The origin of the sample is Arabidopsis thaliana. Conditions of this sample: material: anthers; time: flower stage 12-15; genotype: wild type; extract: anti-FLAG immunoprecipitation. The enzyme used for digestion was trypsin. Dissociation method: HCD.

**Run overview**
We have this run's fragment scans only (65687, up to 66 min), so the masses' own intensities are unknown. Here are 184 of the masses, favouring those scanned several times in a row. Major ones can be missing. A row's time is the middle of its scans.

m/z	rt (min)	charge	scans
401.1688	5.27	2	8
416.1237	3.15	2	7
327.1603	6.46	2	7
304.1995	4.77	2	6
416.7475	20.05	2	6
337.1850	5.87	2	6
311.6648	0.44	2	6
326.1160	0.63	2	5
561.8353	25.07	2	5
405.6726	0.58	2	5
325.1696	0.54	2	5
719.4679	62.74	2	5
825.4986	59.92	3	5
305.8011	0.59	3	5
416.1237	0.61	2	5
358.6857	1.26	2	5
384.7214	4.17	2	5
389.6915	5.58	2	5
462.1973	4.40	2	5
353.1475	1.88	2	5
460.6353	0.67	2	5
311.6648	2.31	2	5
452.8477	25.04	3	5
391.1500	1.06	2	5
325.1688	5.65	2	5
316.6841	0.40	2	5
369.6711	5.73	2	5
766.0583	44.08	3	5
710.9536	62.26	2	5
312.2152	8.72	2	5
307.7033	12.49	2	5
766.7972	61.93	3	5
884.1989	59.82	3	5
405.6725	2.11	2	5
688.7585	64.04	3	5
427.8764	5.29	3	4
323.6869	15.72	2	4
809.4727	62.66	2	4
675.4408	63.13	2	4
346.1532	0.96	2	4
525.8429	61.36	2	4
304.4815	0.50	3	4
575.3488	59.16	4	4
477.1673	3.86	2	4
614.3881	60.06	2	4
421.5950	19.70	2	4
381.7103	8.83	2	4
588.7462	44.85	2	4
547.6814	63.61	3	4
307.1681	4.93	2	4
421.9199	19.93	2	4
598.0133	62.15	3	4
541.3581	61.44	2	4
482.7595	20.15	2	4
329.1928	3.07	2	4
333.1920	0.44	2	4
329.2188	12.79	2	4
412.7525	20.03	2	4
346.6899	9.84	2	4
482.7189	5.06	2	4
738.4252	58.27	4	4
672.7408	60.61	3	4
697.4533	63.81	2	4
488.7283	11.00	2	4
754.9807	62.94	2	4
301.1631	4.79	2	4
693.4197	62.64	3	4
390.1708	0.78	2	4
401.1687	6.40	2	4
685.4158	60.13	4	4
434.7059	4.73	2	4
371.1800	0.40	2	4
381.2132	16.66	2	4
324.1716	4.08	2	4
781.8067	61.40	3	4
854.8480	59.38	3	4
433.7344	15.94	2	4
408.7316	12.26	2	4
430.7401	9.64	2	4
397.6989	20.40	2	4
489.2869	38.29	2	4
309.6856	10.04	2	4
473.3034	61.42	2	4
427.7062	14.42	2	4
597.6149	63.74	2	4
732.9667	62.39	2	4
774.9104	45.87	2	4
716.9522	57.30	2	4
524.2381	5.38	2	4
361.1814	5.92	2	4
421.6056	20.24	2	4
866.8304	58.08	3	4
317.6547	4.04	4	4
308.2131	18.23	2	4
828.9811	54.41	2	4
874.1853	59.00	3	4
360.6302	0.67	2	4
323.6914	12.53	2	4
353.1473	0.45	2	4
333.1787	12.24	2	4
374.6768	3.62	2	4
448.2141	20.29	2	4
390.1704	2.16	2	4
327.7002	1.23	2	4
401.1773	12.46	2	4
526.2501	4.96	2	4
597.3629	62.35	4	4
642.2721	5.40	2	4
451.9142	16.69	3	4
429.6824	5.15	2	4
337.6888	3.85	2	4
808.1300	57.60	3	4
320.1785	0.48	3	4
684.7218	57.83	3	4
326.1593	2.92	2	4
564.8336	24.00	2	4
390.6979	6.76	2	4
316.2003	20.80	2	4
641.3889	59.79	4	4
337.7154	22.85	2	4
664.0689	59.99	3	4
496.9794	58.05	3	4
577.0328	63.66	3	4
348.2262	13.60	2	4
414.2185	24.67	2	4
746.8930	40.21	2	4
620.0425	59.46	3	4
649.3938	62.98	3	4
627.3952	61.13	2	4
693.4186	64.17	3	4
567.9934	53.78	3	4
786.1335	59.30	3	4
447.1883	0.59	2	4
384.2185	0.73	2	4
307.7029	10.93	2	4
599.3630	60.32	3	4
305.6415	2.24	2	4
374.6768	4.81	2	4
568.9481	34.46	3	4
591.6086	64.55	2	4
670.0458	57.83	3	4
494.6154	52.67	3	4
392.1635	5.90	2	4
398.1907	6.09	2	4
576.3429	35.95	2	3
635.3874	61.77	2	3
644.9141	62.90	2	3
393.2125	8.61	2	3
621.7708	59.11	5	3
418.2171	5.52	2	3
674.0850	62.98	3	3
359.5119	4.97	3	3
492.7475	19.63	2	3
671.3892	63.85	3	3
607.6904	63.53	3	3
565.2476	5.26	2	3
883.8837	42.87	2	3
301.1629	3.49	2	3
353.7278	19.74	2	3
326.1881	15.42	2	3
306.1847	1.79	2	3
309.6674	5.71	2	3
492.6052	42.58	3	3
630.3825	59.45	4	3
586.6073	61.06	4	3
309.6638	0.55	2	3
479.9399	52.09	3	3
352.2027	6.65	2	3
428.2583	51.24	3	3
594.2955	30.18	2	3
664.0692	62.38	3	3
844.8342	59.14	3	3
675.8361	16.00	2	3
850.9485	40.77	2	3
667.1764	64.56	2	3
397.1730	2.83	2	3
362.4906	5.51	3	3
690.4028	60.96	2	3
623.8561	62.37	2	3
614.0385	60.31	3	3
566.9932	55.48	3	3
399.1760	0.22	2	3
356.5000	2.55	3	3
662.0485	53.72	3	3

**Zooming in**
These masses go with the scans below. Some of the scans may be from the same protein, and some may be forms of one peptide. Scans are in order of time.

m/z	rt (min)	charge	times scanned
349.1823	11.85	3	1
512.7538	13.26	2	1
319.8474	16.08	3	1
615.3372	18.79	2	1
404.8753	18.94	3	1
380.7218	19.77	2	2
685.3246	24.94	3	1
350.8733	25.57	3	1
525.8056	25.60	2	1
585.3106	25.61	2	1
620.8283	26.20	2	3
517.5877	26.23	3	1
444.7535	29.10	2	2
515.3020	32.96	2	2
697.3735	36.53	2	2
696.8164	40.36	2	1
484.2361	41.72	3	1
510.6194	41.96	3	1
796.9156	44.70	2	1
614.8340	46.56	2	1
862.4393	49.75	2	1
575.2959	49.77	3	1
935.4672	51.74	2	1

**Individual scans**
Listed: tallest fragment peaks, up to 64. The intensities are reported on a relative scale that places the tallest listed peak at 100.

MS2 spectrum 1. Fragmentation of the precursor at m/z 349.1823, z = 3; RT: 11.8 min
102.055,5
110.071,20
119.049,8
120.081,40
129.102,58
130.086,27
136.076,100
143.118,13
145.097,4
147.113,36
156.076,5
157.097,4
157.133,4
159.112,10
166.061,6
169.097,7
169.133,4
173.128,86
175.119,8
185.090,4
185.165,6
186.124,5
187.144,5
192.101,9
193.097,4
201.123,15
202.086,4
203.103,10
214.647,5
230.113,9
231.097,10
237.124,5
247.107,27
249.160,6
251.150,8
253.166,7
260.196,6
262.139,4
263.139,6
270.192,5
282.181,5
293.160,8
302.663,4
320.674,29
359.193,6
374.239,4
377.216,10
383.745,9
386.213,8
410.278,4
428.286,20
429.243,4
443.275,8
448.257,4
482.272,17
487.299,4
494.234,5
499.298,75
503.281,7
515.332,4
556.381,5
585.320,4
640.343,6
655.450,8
Explained peaks: y1 +K = 147.113 | y2 +L = 260.196 | y3²⁺ +G = 159.112 | y4 +G = 374.239 | y5 +E = 503.281 | y6 +H = 640.343 | y6²⁺ = 320.674 | y7²⁺ +I = 377.216 | y1-H2O = 129.102 | y1-NH3 = 130.086 | a1 = 102.055 | imm H = 110.071 | imm Y = 136.076
Leading candidate: EYIHEGGLK (99%)
From: soluble epoxide hydrolase (At4g02340, A0A178V3C7)

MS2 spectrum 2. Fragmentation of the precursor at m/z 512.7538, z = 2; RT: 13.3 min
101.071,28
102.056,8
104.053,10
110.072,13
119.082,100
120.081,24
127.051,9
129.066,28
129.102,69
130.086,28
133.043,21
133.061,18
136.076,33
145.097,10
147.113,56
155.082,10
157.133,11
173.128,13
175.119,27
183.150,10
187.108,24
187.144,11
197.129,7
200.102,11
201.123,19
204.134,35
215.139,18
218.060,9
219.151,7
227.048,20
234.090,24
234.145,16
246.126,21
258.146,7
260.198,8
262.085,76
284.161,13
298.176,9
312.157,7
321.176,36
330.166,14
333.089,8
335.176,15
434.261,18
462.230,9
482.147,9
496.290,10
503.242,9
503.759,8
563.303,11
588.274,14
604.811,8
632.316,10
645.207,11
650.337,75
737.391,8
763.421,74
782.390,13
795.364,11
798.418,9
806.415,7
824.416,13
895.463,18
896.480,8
Explained peaks: y1 +K = 147.113 | y2 +S = 234.145 | y3 +S = 321.176 | y4 +I = 434.261 | y5 +E = 563.303 | y6 +S = 650.337 | y7 +I = 763.421 | y8²⁺ +C(cam) = 462.230 | b2 +TC(cam) = 262.085 | y1-H2O = 129.102 | y1-NH3 = 130.086 | a2 = 234.090 | int ISE-H2O = 312.157 | int ISE = 330.166 | imm E = 102.056 | imm C(cam) = 133.043
Leading candidate: TC(cam)ISEISSK (99%)
From: DNA-directed RNA polymerases II and IV subunit 5A (NRPB5A, O81098)

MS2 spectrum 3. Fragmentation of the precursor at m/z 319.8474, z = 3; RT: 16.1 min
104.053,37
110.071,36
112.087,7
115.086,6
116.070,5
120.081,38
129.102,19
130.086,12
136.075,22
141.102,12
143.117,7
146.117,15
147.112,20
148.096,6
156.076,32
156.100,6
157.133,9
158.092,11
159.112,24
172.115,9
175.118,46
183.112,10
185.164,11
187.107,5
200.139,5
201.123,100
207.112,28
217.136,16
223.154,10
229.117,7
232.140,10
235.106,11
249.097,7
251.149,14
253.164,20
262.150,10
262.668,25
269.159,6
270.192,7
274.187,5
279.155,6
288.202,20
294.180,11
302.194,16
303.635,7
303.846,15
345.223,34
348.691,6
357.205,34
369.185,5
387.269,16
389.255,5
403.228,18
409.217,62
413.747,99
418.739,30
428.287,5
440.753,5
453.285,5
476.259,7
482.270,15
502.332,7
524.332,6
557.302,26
Explained peaks: y1 +R = 175.118 | y2 +G = 232.140 | y3 +L = 345.223 | y5 +PD = 557.302 | y5²⁺ = 279.155 | y6²⁺ +R = 357.205 | y7²⁺ +I = 413.747 | y1-NH3 = 158.092 | y6-NH3²⁺ = 348.691 | a2 = 217.136 | int RPD = 369.185 | int IRPD = 482.270 | imm M = 104.053 | imm R-NH3 = 112.087
Leading candidate: MIRPDLGR (99%)
From: Asparagine synthetase [glutamine-hydrolyzing] 3 (ASN3, Q9LFU1)

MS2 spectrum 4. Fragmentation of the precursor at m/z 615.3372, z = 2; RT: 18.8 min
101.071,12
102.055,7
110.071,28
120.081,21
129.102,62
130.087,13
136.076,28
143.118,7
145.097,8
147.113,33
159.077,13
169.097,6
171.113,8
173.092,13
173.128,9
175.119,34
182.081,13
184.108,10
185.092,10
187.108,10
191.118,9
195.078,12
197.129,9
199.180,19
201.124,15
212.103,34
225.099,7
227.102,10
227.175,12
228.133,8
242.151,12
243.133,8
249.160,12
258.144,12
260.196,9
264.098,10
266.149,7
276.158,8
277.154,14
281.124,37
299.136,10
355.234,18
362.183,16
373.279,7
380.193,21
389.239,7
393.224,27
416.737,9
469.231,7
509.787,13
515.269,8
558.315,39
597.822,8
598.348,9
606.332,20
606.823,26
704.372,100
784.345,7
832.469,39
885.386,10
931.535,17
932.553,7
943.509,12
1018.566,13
Explained peaks: y1 +R = 175.119 | y3 +AF = 393.224 | y6 +PVD = 704.372 | y7 +K = 832.469 | y7²⁺ = 416.737 | y8 +V = 931.535 | y9 +S = 1018.566 | y9²⁺ = 509.787 | y10²⁺ +P = 558.315 | b2 +NP = 212.103 | b3 +S = 299.136 | b2-NH3 = 195.078 | b3-H2O = 281.124 | b4-H2O = 380.193 | a2 = 184.108 | parent-H2O²⁺ = 606.332 | parent-NH3²⁺ = 606.823 | int SV-H2O = 169.097 | int PS = 185.092 | int SV = 187.108 | int PV = 197.129 | imm F = 120.081
Leading candidate: NPSVKPVDAFR (99%)
From: soluble epoxide hydrolase (At4g02340, A0A178V3C7)

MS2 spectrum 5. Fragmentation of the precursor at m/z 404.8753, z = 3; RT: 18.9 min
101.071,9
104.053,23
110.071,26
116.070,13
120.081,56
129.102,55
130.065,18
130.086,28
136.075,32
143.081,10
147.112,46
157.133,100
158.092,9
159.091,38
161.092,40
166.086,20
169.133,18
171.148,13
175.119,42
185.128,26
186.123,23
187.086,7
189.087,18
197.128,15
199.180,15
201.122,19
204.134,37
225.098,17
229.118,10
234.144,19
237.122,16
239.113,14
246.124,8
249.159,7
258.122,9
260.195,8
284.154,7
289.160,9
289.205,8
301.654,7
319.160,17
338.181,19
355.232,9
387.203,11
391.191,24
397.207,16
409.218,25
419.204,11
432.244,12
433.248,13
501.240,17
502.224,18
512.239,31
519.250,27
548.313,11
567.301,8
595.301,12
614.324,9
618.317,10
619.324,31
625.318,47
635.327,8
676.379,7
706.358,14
Explained peaks: y1 +R = 175.119 | y3 +TD = 391.191 | y4 +Q = 519.250 | y5 +V = 618.317 | b2 +SH = 225.098 | b3 +L = 338.181 | b4 +A = 409.218 | b5 +W = 595.301 | y1-NH3 = 158.092 | y4-H2O = 501.240 | y4-NH3 = 502.224 | a5 = 567.301 | imm Q = 101.071 | imm H = 110.071 | imm W = 159.091
Leading candidate: SHLAWVQTDR (99%)
From: 2-Cys peroxiredoxin BAS1, chloroplastic (BAS1, Q96291) (or a close relative)

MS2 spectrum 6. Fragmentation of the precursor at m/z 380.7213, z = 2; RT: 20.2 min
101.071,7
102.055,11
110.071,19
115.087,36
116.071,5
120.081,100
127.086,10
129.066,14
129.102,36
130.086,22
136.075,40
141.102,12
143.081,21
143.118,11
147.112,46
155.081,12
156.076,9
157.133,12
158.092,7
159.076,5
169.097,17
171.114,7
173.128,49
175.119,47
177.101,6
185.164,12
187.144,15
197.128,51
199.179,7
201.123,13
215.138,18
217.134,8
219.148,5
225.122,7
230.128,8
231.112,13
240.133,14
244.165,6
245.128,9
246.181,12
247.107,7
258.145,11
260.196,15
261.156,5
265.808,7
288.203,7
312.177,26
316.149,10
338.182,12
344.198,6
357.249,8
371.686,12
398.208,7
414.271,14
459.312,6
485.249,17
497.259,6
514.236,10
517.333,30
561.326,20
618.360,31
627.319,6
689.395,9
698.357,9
Explained peaks: y1 +K = 147.112 | y2 +L = 260.196 | y3 +P = 357.249 | y4 +G = 414.271 | y6 +GF = 618.360 | y7 +A = 689.395 | b2 +AA = 143.081 | y1-H2O = 129.102 | y1-NH3 = 130.086 | a2 = 115.087 | imm F = 120.081
Leading candidate: AAGFGPLK (99%)
From: Ribosomal RNA-processing protein 40 (C24_LOCUS8776, A0A5S9X1D0)

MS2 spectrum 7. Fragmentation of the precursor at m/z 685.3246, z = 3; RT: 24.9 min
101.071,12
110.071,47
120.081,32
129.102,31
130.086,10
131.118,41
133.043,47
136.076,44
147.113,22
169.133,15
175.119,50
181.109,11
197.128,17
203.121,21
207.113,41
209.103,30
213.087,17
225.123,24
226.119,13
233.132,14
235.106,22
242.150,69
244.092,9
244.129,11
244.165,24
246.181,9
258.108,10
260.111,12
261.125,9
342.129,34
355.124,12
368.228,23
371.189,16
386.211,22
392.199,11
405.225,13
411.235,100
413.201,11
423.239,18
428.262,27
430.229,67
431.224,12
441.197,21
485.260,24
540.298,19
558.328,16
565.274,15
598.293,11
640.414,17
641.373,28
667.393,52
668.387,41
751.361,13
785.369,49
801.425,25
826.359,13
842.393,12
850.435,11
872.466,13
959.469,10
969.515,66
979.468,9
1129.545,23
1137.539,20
Explained peaks: y1 +K = 147.113 | y4 +PGE = 430.229 | y5 +K = 558.328 | y7 +GW = 801.425 | y8 +A = 872.466 | y9 +P = 969.515 | y9²⁺ = 485.260 | y10 +C(cam) = 1129.545 | y10²⁺ = 565.274 | y14²⁺ = 785.369 | y15²⁺ +N = 842.393 | b2 +IQ = 242.150 | b3 +E = 371.189 | b7 = 826.359 | y1-H2O = 129.102 | y1-NH3 = 130.086 | y4-NH3 = 413.201 | b2-NH3 = 225.123 | int PAG = 226.119 | int PDE = 342.129 | int PDEV = 441.197 | imm Q = 101.071 | imm C(cam) = 133.043
Leading candidate: IQENPDEVC(cam)PAGWKPGEK (99%)
From: 2-Cys peroxiredoxin BAS1, chloroplastic (BAS1, Q96291)

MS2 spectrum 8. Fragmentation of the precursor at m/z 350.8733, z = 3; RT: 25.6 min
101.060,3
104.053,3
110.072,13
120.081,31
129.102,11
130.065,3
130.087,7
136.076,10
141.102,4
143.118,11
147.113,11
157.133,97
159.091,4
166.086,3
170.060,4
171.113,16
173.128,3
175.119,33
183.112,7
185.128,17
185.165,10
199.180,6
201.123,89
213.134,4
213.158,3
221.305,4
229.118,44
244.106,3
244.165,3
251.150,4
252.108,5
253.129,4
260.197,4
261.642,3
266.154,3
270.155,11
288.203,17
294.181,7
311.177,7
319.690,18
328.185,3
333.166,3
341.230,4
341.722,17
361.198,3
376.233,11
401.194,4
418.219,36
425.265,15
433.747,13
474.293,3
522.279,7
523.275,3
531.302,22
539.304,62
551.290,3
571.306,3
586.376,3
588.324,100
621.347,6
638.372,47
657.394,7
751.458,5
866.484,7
Explained peaks: y1 +R = 175.119 | y2 +L = 288.203 | y5 +HNV = 638.372 | y5²⁺ = 319.690 | y6 +I = 751.458 | y6²⁺ = 376.233 | y7 +D = 866.484 | y7²⁺ = 433.747 | b2 +AL = 185.128 | y5-NH3 = 621.347 | y5-NH3²⁺ = 311.177 | a2 = 157.133 | imm H = 110.072
Leading candidate: ALDIHNVLR (99%)
From: Disease resistance protein RFL1 (RFL1, Q8L3R3)

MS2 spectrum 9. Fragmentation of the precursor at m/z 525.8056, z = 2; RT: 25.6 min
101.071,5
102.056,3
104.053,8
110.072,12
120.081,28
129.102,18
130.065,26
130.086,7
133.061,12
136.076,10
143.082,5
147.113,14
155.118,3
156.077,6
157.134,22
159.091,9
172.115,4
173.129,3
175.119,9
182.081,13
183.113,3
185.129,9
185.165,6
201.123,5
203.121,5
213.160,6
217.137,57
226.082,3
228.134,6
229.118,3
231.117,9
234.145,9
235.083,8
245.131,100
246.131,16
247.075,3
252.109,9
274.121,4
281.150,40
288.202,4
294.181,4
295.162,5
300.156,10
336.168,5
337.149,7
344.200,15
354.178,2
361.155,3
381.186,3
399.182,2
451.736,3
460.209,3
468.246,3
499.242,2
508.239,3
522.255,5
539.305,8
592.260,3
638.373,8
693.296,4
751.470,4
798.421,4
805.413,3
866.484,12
The same neutral mass as scan 8, at another charge and at about the same time. The peaks in common include that scan's b2, y1, y2, y5 and y7.
Explained peaks: y1 +R = 175.119 | y2 +L = 288.202 | y5 +HNV = 638.373 | y7 +DI = 866.484 | b2 +AL = 185.129 | b3 +D = 300.156 | a2 = 157.134 | imm H = 110.072
Leading candidate: ALDIHNVLR (90%)
From: Disease resistance protein RFL1 (RFL1, Q8L3R3)

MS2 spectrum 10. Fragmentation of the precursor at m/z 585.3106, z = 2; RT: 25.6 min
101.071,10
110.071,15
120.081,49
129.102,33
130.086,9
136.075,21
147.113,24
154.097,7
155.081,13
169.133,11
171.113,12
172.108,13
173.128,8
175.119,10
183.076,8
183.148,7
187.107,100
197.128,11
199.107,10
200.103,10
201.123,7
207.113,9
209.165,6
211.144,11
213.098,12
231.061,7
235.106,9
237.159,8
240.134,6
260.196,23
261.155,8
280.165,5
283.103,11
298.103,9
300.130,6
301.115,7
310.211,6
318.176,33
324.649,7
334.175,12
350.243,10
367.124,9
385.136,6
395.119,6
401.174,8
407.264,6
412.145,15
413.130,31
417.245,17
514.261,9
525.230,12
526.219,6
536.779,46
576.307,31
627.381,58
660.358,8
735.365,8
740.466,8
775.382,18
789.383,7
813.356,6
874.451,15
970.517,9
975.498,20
Explained peaks: y1 +K = 147.113 | y2 +N = 261.155 | y3 +G = 318.176 | y4 +V = 417.245 | y6 +PL = 627.381 | y7 +L = 740.466 | y9 +DD = 970.517 | b2 +QA = 200.103 | y1-H2O = 129.102 | y1-NH3 = 130.086 | b2-NH3 = 183.076 | b3-NH3 = 298.103 | b4-H2O = 412.145 | b4-NH3 = 413.130 | b5-H2O = 525.230 | b5-NH3 = 526.219 | b7-H2O = 735.365 | a1 = 101.071 | a2 = 172.108 | parent-H2O²⁺ = 576.307 | int PLV = 310.211
Leading candidate: QADDLPLVGNK (99%)
From: 2-Cys peroxiredoxin BAS1, chloroplastic (BAS1, Q96291) (or a close relative)

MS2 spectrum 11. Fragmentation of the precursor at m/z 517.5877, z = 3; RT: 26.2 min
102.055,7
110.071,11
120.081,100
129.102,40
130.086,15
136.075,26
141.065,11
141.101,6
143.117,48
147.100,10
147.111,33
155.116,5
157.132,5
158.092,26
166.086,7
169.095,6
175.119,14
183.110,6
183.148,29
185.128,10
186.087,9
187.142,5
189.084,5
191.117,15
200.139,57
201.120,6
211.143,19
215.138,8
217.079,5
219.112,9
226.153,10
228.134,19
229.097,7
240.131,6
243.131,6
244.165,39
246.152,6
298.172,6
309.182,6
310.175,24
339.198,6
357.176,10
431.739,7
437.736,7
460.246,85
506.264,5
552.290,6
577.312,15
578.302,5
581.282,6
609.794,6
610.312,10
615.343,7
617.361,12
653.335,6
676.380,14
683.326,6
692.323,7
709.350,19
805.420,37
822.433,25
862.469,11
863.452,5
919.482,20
Explained peaks: y1 +K = 147.111 | y2 +P = 244.165 | y5 +PYL = 617.361 | y5²⁺ = 309.182 | y9²⁺ = 552.290 | y10²⁺ +D = 609.794 | y11²⁺ +F = 683.326 | b2 +NA = 186.087 | y1-H2O = 129.102 | y1-NH3 = 130.086 | y2-H2O = 226.153 | a2 = 158.092 | imm E = 102.055 | imm F = 120.081 | imm Y = 136.075
Leading candidate: NAFDDEKNPYLPK (99%)
From: Asparagine synthetase [glutamine-hydrolyzing] 3 (ASN3, Q9LFU1)

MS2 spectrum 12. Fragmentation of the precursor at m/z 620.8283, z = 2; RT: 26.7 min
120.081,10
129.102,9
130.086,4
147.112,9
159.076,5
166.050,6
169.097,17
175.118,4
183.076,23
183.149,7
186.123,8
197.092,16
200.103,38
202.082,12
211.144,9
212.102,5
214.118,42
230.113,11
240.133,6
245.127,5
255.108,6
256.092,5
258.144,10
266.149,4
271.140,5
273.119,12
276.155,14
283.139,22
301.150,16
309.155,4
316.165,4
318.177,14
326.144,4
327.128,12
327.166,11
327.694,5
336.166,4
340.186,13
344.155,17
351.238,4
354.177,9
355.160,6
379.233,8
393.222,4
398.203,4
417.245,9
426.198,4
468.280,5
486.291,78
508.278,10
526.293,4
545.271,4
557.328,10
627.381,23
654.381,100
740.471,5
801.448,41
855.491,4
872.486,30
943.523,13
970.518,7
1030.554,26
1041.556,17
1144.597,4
Against scan 10, the neutral mass is about 71.04 Da heavier. Shared peaks include that scan's y1, y3, y4, y6, y7 and y9. Shifted by that mass: scan 10's b2 to 271.140 (b3 here).
Explained peaks: y1 +K = 147.112 | y3 +GN = 318.177 | y4 +V = 417.245 | y6 +PL = 627.381 | y7 +L = 740.471 | y8 +D = 855.491 | y9 +D = 970.518 | y10 +A = 1041.556 | b2 +AQ = 200.103 | b3 +A = 271.140 | y1-H2O = 129.102 | y1-NH3 = 130.086 | y3-NH3 = 301.150 | b2-NH3 = 183.076
Leading candidate: AQADDLPLVGNK (99%)
From: 2-Cys peroxiredoxin BAS1, chloroplastic (BAS1, Q96291) (or a close relative)

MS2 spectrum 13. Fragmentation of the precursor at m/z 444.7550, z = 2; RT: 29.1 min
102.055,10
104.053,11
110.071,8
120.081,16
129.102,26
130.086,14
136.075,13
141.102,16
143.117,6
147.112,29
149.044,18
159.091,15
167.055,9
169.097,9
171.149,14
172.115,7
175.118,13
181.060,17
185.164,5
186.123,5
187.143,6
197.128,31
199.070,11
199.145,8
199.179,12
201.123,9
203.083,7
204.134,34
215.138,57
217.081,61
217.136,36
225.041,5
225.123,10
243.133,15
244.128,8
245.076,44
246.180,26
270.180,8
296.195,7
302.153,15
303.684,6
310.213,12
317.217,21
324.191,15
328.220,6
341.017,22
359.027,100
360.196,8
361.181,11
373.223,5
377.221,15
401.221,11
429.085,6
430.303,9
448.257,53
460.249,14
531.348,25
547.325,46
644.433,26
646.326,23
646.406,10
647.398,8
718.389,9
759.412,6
Explained peaks: y1 +K = 147.112 | y2 +G = 204.134 | y3 +I = 317.217 | y4 +L = 430.303 | y5 +T = 531.348 | y6 +L = 644.433 | b2 +DE = 245.076 | y1-H2O = 129.102 | y1-NH3 = 130.086 | y2-H2O = 186.123 | a2 = 217.081 | int LTL-H2O = 310.213 | int LTL = 328.220 | imm E = 102.055
Leading candidate: DELTLIGK (99%)
From: Probable NADH dehydrogenase [ubiquinone] 1 alpha subcomplex subunit 5, mitochondrial (At5g52840, Q9FLX7)

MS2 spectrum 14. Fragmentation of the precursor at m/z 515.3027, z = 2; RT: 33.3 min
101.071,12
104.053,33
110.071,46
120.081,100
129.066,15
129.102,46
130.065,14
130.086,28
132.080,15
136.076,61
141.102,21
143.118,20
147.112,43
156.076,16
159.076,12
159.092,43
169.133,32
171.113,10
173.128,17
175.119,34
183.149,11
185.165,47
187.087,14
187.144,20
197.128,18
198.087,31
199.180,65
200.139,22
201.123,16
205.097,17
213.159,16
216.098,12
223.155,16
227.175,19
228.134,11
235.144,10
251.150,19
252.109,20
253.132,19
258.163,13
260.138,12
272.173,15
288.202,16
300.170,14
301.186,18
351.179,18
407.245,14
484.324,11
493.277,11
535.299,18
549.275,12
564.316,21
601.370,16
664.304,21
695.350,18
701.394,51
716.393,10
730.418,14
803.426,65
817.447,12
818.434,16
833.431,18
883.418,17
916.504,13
Explained peaks: y1 +R = 175.119 | y5 = 601.370 | y5²⁺ = 301.186 | y6 +D = 716.393 | y7 +S = 803.426 | y8 +L = 916.504 | b2 +LL = 227.175 | a2 = 199.180
Leading candidate: LLSDIELAR (99%)
From: Ribosomal RNA-processing protein 40 (C24_LOCUS8776, A0A5S9X1D0) (or a close relative)

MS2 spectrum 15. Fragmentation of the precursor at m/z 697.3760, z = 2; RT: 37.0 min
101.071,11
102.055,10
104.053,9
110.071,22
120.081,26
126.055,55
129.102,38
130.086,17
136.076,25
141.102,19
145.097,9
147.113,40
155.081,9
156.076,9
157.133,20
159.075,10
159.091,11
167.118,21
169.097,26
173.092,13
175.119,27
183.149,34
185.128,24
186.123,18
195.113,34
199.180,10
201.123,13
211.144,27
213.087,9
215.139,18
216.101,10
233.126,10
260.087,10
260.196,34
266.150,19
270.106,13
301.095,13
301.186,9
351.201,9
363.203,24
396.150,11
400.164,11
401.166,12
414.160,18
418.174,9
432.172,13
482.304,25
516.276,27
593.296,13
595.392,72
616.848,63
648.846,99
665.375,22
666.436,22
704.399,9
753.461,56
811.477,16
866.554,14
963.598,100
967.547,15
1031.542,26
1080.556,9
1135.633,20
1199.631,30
Explained peaks: y1 +K = 147.113 | y2 +L = 260.196 | y5 +M(ox)GE = 593.296 | y9 = 1031.542 | y9²⁺ = 516.276 | y11 +PA = 1199.631 | y12²⁺ +P = 648.846 | b2 +PP = 195.113 | b4 +PA = 363.203 | y1-H2O = 129.102 | y1-NH3 = 130.086 | y9-CH4SO = 967.547 | y11-CH4SO = 1135.633 | y12-CH4SO²⁺ = 616.848 | a2 = 167.118 | parent-CH4SO²⁺ = 665.375 | int PPA = 266.150 | imm E = 102.055 | imm M = 104.053
Leading candidate: PPPAPLLDM(ox)GELK (99%)
From: Aquaporin PIP2-7 (PIP2-7, P93004)

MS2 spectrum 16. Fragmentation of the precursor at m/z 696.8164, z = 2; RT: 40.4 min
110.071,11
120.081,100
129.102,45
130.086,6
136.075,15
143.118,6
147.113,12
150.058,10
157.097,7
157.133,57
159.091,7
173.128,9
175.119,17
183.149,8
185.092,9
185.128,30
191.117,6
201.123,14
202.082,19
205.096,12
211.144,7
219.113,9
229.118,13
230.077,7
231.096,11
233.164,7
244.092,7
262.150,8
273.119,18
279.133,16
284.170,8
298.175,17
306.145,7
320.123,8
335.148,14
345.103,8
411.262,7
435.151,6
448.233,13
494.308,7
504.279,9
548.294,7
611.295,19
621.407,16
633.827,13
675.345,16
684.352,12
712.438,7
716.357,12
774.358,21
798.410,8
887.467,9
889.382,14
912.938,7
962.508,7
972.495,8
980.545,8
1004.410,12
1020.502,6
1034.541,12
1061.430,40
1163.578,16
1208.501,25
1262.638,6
Explained peaks: y1 +R = 175.119 | y2 +C(cam) = 335.148 | y3 +I = 448.233 | y4 +Y = 611.295 | y5 +Y = 774.358 | y6 +D = 889.382 | y7 +D = 1004.410 | y8 +G = 1061.430 | y9 +F = 1208.501 | b2 +AL = 185.128 | a2 = 157.133 | int FG = 205.096 | int FGD = 320.123 | int FGDD = 435.151 | imm F = 120.081 | imm Y = 136.075
Leading candidate: ALFGDDYYIC(cam)R (99%)
From: soluble epoxide hydrolase (At4g02340, A0A178V3C7)

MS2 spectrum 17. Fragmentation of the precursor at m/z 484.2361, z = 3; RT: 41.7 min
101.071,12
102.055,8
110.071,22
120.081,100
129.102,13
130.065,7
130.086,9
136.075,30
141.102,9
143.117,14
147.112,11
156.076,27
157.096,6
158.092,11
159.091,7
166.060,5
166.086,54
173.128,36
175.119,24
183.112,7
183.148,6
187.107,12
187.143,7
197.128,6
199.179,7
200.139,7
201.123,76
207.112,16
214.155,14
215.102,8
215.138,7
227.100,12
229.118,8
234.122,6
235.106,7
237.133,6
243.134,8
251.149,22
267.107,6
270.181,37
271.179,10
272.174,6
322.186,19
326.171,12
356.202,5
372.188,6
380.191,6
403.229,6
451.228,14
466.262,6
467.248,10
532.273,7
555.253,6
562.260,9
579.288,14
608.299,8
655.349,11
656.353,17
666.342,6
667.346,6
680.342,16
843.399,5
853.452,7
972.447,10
Explained peaks: y1 +R = 175.119 | y2 +F = 322.186 | y3 +E = 451.228 | y4 +Q = 579.288 | y5 +T = 680.342 | y6 +Y = 843.399 | y7 +E = 972.447 | y8²⁺ +H = 555.253 | b2 +DI = 229.118 | b5 +LHE = 608.299 | y1-NH3 = 158.092 | y4-NH3 = 562.260 | a2 = 201.123 | int LH = 251.149 | int HE = 267.107 | int LHE = 380.191 | imm Q = 101.071 | imm E = 102.055 | imm H = 110.071 | imm F = 120.081 | imm Y = 136.075
Leading candidate: DILHEYTQEFR (99%)
From: Golgi SNAP receptor complex member 1-2 (GOS12, O22151)
Looks chimeric with: RAQLGEIFELDR, 3+, precursor 482.93. Ions: b3 = 356.202 | y3 = 403.229 | y4 = 532.273 | b6 = 655.349

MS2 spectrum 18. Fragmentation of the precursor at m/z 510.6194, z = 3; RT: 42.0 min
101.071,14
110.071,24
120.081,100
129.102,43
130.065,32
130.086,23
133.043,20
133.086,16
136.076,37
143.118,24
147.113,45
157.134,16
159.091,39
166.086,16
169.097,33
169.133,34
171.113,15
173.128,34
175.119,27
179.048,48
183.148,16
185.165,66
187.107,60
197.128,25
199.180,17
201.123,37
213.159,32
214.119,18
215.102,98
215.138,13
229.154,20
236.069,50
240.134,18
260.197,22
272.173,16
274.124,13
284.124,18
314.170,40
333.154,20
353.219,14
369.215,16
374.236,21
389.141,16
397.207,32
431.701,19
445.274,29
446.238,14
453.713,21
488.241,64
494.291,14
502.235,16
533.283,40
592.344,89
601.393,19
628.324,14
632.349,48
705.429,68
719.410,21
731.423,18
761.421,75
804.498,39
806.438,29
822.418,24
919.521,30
Explained peaks: y1 +R = 175.119 | y2 +P = 272.173 | y4 +FN = 533.283 | y5 +V = 632.349 | y6 +V = 731.423 | b2 +VN = 214.119 | imm F = 120.081
Leading candidate: VNALVNTSVVFNPR (90%)
From: soluble epoxide hydrolase (At4g02340, A0A178V3C7)
Looks chimeric with: VDVLFANIK, 2+, precursor 509.80. Ions: y1 = 147.113 | b2 = 215.102 | y2 = 260.197 | b3 = 314.170 | y4 = 445.274 | y5 = 592.344 | y6 = 705.429 | y7 = 804.498 | y8 = 919.521

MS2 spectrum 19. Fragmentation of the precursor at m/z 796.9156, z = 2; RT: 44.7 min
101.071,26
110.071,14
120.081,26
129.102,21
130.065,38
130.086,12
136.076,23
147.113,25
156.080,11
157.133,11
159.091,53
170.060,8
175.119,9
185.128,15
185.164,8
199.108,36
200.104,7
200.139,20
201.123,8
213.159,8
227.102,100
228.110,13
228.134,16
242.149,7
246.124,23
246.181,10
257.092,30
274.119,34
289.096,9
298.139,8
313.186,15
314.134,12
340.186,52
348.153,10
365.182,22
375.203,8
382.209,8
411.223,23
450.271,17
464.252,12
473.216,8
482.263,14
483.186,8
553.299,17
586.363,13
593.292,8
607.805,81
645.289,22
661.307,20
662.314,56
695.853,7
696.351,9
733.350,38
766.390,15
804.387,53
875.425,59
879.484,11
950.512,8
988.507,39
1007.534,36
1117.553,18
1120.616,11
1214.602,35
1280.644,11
Explained peaks: y1 +K = 147.113 | y2 +V = 246.181 | y4 +GF = 450.271 | y7 +C(cam)GV = 766.390 | y9 +AI = 950.512 | y10 +G = 1007.534 | y11 +L = 1120.616 | y12 +C(cam) = 1280.644 | b2 +IA = 185.128 | b3 +Q = 313.186 | b4 +C(cam) = 473.216 | y1-H2O = 129.102 | y1-NH3 = 130.086 | b7-H2O = 696.351 | a2 = 157.133 | imm Q = 101.071 | imm F = 120.081
Leading candidate: IAQC(cam)LGAIC(cam)GVGFVK (99%)
From: Aquaporin PIP2-7 (PIP2-7, P93004) (or a close relative)

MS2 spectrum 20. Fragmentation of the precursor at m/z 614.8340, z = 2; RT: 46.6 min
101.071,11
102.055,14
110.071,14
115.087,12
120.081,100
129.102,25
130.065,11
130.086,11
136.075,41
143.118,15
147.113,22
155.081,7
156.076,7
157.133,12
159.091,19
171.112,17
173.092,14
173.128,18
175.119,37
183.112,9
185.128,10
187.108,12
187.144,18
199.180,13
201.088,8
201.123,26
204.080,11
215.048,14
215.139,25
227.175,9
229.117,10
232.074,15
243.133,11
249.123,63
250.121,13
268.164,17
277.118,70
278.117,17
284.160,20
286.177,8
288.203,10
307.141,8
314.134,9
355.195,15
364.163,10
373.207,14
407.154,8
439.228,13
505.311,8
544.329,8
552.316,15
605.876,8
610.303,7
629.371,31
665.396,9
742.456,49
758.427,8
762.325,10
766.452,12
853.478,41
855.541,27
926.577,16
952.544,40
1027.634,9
Explained peaks: y1 +R = 175.119 | y3 +YT = 439.228 | y4 +L = 552.316 | y5 +L = 665.396 | y6 +T = 766.452 | y7 +S = 853.478 | y8 +V = 952.544 | b2 +FE = 277.118 | a2 = 249.123 | imm E = 102.055 | imm F = 120.081 | imm Y = 136.075
Leading candidate: FEVSTLLYTR (99%)
From: a variant or close relative of Ribosomal RNA-processing protein 40 (C24_LOCUS8776, A0A5S9X1D0)

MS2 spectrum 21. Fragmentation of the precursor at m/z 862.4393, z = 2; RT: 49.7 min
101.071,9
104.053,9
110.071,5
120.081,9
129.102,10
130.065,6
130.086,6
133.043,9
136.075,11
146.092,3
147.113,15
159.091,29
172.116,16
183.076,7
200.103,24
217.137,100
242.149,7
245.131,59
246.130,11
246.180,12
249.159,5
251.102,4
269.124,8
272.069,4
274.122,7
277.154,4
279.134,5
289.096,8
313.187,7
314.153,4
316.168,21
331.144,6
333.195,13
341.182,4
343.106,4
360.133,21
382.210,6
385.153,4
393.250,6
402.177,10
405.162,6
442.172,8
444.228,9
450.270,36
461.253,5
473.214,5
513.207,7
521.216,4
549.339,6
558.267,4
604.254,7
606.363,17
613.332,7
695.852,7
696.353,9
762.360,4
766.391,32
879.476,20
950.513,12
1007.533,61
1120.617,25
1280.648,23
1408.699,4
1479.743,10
Against scan 19, this peptide measures about 131.05 Da heavier. The peaks in common include scan 19's y1, y2, y4, y7, y9, y10, y11 and y12. Shifted by that mass: scan 19's b2 to 316.168 (b3 here), b3 to 444.228 (b4 here), b4 to 604.254 (b5 here).
Explained peaks: y1 +K = 147.113 | y2 +V = 246.180 | y3 +F = 393.250 | y4 +G = 450.270 | y5 +V = 549.339 | y6 +G = 606.363 | y7 +C(cam) = 766.391 | y8 +I = 879.476 | y9 +A = 950.513 | y10 +G = 1007.533 | y11 +L = 1120.617 | y12 +C(cam) = 1280.648 | y13 +Q = 1408.699 | y14 +A = 1479.743 | b2 +MI = 245.131 | b3 +A = 316.168 | b4 +Q = 444.228 | b5 +C(cam) = 604.254 | y1-H2O = 129.102 | y1-NH3 = 130.086 | a2 = 217.137 | int AQ = 200.103 | int LGA = 242.149 | int C(cam)L = 274.122 | int QC(cam) = 289.096 | int IAQ = 313.187 | int C(cam)LG = 331.144 | int AQC(cam) = 360.133 | int QC(cam)L = 402.177 | int IAQC(cam) = 473.214 | imm Q = 101.071 | imm M = 104.053 | imm F = 120.081 | imm C(cam) = 133.043
Leading candidate: MIAQC(cam)LGAIC(cam)GVGFVK (99%)
From: Aquaporin PIP2-7 (PIP2-7, P93004)

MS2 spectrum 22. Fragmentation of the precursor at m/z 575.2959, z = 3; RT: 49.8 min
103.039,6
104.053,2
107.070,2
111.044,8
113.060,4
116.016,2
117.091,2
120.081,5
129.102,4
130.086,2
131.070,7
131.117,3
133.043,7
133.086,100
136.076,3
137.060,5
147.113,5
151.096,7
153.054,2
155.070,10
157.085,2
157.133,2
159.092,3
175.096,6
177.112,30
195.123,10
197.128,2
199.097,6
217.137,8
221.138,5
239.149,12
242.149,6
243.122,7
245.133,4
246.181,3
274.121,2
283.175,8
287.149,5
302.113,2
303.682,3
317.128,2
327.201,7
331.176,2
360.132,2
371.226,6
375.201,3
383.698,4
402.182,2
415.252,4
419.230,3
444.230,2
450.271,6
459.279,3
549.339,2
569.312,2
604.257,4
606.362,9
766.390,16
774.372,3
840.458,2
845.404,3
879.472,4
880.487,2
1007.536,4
The same neutral mass as scan 21, in a different charge state and at about the same time. The peaks in common include that scan's y1, y2, y4, y5, y6, y7, y8 and y10.
Explained peaks: y1 +K = 147.113 | y2 +V = 246.181 | y3²⁺ +F = 197.128 | y4 +G = 450.271 | y5 +V = 549.339 | y6 +G = 606.362 | y6²⁺ = 303.682 | y7 +C(cam) = 766.390 | y7²⁺ = 383.698 | y8 +I = 879.472 | y10 +GA = 1007.536 | b2 +MI = 245.133 | b4 +AQ = 444.230 | b5 +C(cam) = 604.257 | b7 +LG = 774.372 | b8 +A = 845.404 | y1-H2O = 129.102 | y1-NH3 = 130.086 | a2 = 217.137 | int LGA = 242.149 | int C(cam)GV = 317.128 | int AQC(cam) = 360.132 | int QC(cam)L = 402.182 | imm M = 104.053 | imm F = 120.081 | imm C(cam) = 133.043
Leading candidate: MIAQC(cam)LGAIC(cam)GVGFVK (99%)
From: Aquaporin PIP2-7 (PIP2-7, P93004)

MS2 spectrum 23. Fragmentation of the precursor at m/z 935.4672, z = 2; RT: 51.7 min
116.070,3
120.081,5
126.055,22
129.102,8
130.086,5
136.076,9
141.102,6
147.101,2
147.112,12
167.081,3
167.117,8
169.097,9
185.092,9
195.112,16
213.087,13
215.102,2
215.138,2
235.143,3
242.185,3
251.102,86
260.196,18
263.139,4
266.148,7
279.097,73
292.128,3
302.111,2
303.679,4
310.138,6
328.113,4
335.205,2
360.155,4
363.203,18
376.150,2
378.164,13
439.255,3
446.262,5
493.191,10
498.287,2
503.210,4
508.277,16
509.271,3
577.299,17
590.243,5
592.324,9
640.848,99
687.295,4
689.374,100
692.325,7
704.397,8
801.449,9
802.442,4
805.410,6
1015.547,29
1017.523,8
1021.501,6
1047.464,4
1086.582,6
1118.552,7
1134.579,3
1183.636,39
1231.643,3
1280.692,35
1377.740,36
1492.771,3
Explained peaks: y1 +K = 147.112 | y2 +L = 260.196 | y4 +GE = 446.262 | y5 +M = 577.299 | y6 +D = 692.325 | y7 +L = 805.410 | y9 +PL = 1015.547 | y9²⁺ = 508.277 | y10 +A = 1086.582 | y11 +P = 1183.636 | y11²⁺ = 592.324 | y12 +P = 1280.692 | y12²⁺ = 640.848 | y13 +P = 1377.740 | y13²⁺ = 689.374 | y14 +D = 1492.771 | b2 +DY = 279.097 | b3 +V = 378.164 | b4 +D = 493.191 | b5 +P = 590.243 | b6 +P = 687.295 | y1-H2O = 129.102 | y1-NH3 = 130.086 | y2-H2O = 242.185 | b3-H2O = 360.155 | a2 = 251.102 | int PA-CO = 141.102 | int PP-CO = 167.117 | int PA = 169.097 | int DP-CO = 185.092 | int PP = 195.112 | int DP = 213.087 | int VD = 215.102 | int YV-CO = 235.143 | int YV = 263.139 | int PPA = 266.148 | int DPP = 310.138 | int PPPA = 363.203 | int PLLD = 439.255 | imm Y = 136.076
Leading candidate: DYVDPPPAPLLDMGELK (99%)
From: Aquaporin PIP2-7 (PIP2-7, P93004)

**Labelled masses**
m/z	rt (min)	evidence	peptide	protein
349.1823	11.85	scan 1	EYIHEGGLK	soluble epoxide hydrolase (A0A178V3C7)
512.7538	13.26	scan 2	TC(cam)ISEISSK	NRPB5A
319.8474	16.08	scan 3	MIRPDLGR	ASN3
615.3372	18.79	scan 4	NPSVKPVDAFR	soluble epoxide hydrolase (A0A178V3C7)
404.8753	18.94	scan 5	SHLAWVQTDR	BAS1 (or a close relative)
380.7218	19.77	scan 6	AAGFGPLK	Ribosomal RNA-processing protein 40 (A0A5S9X1D0)
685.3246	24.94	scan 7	IQENPDEVC(cam)PAGWKPGEK	BAS1
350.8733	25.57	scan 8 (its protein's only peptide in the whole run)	ALDIHNVLR	RFL1 (rests on one peptide)
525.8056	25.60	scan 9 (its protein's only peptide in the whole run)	ALDIHNVLR	RFL1 (rests on one peptide)
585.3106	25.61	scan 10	QADDLPLVGNK	BAS1 (or a close relative)
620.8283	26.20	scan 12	AQADDLPLVGNK	BAS1 (or a close relative)
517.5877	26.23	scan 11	NAFDDEKNPYLPK	ASN3
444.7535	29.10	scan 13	DELTLIGK	At5g52840
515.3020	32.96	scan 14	LLSDIELAR	Ribosomal RNA-processing protein 40 (A0A5S9X1D0) (or a close relative)
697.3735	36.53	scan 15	PPPAPLLDM(ox)GELK	PIP2-7
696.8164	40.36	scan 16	ALFGDDYYIC(cam)R	soluble epoxide hydrolase (A0A178V3C7)
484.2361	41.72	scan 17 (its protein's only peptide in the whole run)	DILHEYTQEFR	GOS12 (rests on one peptide)
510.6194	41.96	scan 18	VNALVNTSVVFNPR	soluble epoxide hydrolase (A0A178V3C7)
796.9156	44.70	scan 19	IAQC(cam)LGAIC(cam)GVGFVK	PIP2-7 (or a close relative)
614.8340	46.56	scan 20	FEVSTLLYTR	a variant or close relative of Ribosomal RNA-processing protein 40 (A0A5S9X1D0)
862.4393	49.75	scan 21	MIAQC(cam)LGAIC(cam)GVGFVK	PIP2-7
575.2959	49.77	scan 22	MIAQC(cam)LGAIC(cam)GVGFVK	PIP2-7
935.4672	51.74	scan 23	DYVDPPPAPLLDMGELK	PIP2-7

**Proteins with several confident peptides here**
- Scans 1, 4, 16 and 18: 4 peptides of soluble epoxide hydrolase (At4g02340, A0A178V3C7). These scans cover residues 118-153 and 270-278 of its 324 residues.
- Scans 3 and 11: 2 peptides of Asparagine synthetase [glutamine-hydrolyzing] 3 (ASN3, Q9LFU1). These scans cover residues 416-423 and 431-443 of its 578 residues.
- Scans 5, 7, 10 and 12: 4 peptides of 2-Cys peroxiredoxin BAS1, chloroplastic (BAS1, Q96291). These scans cover residues 67-78, 150-159 and 233-250 of its 266 residues. 3 of the peptides could also come from a close relative.
- Scans 6, 14 and 20: 3 peptides of Ribosomal RNA-processing protein 40 (C24_LOCUS8776, A0A5S9X1D0) or of its close relatives.
- Scans 15, 19, 21, 22 and 23: 4 peptides of Aquaporin PIP2-7 (PIP2-7, P93004). These scans cover residues 16-32 and 122-137 of its 280 residues. 1 of the peptides could also come from a close relative.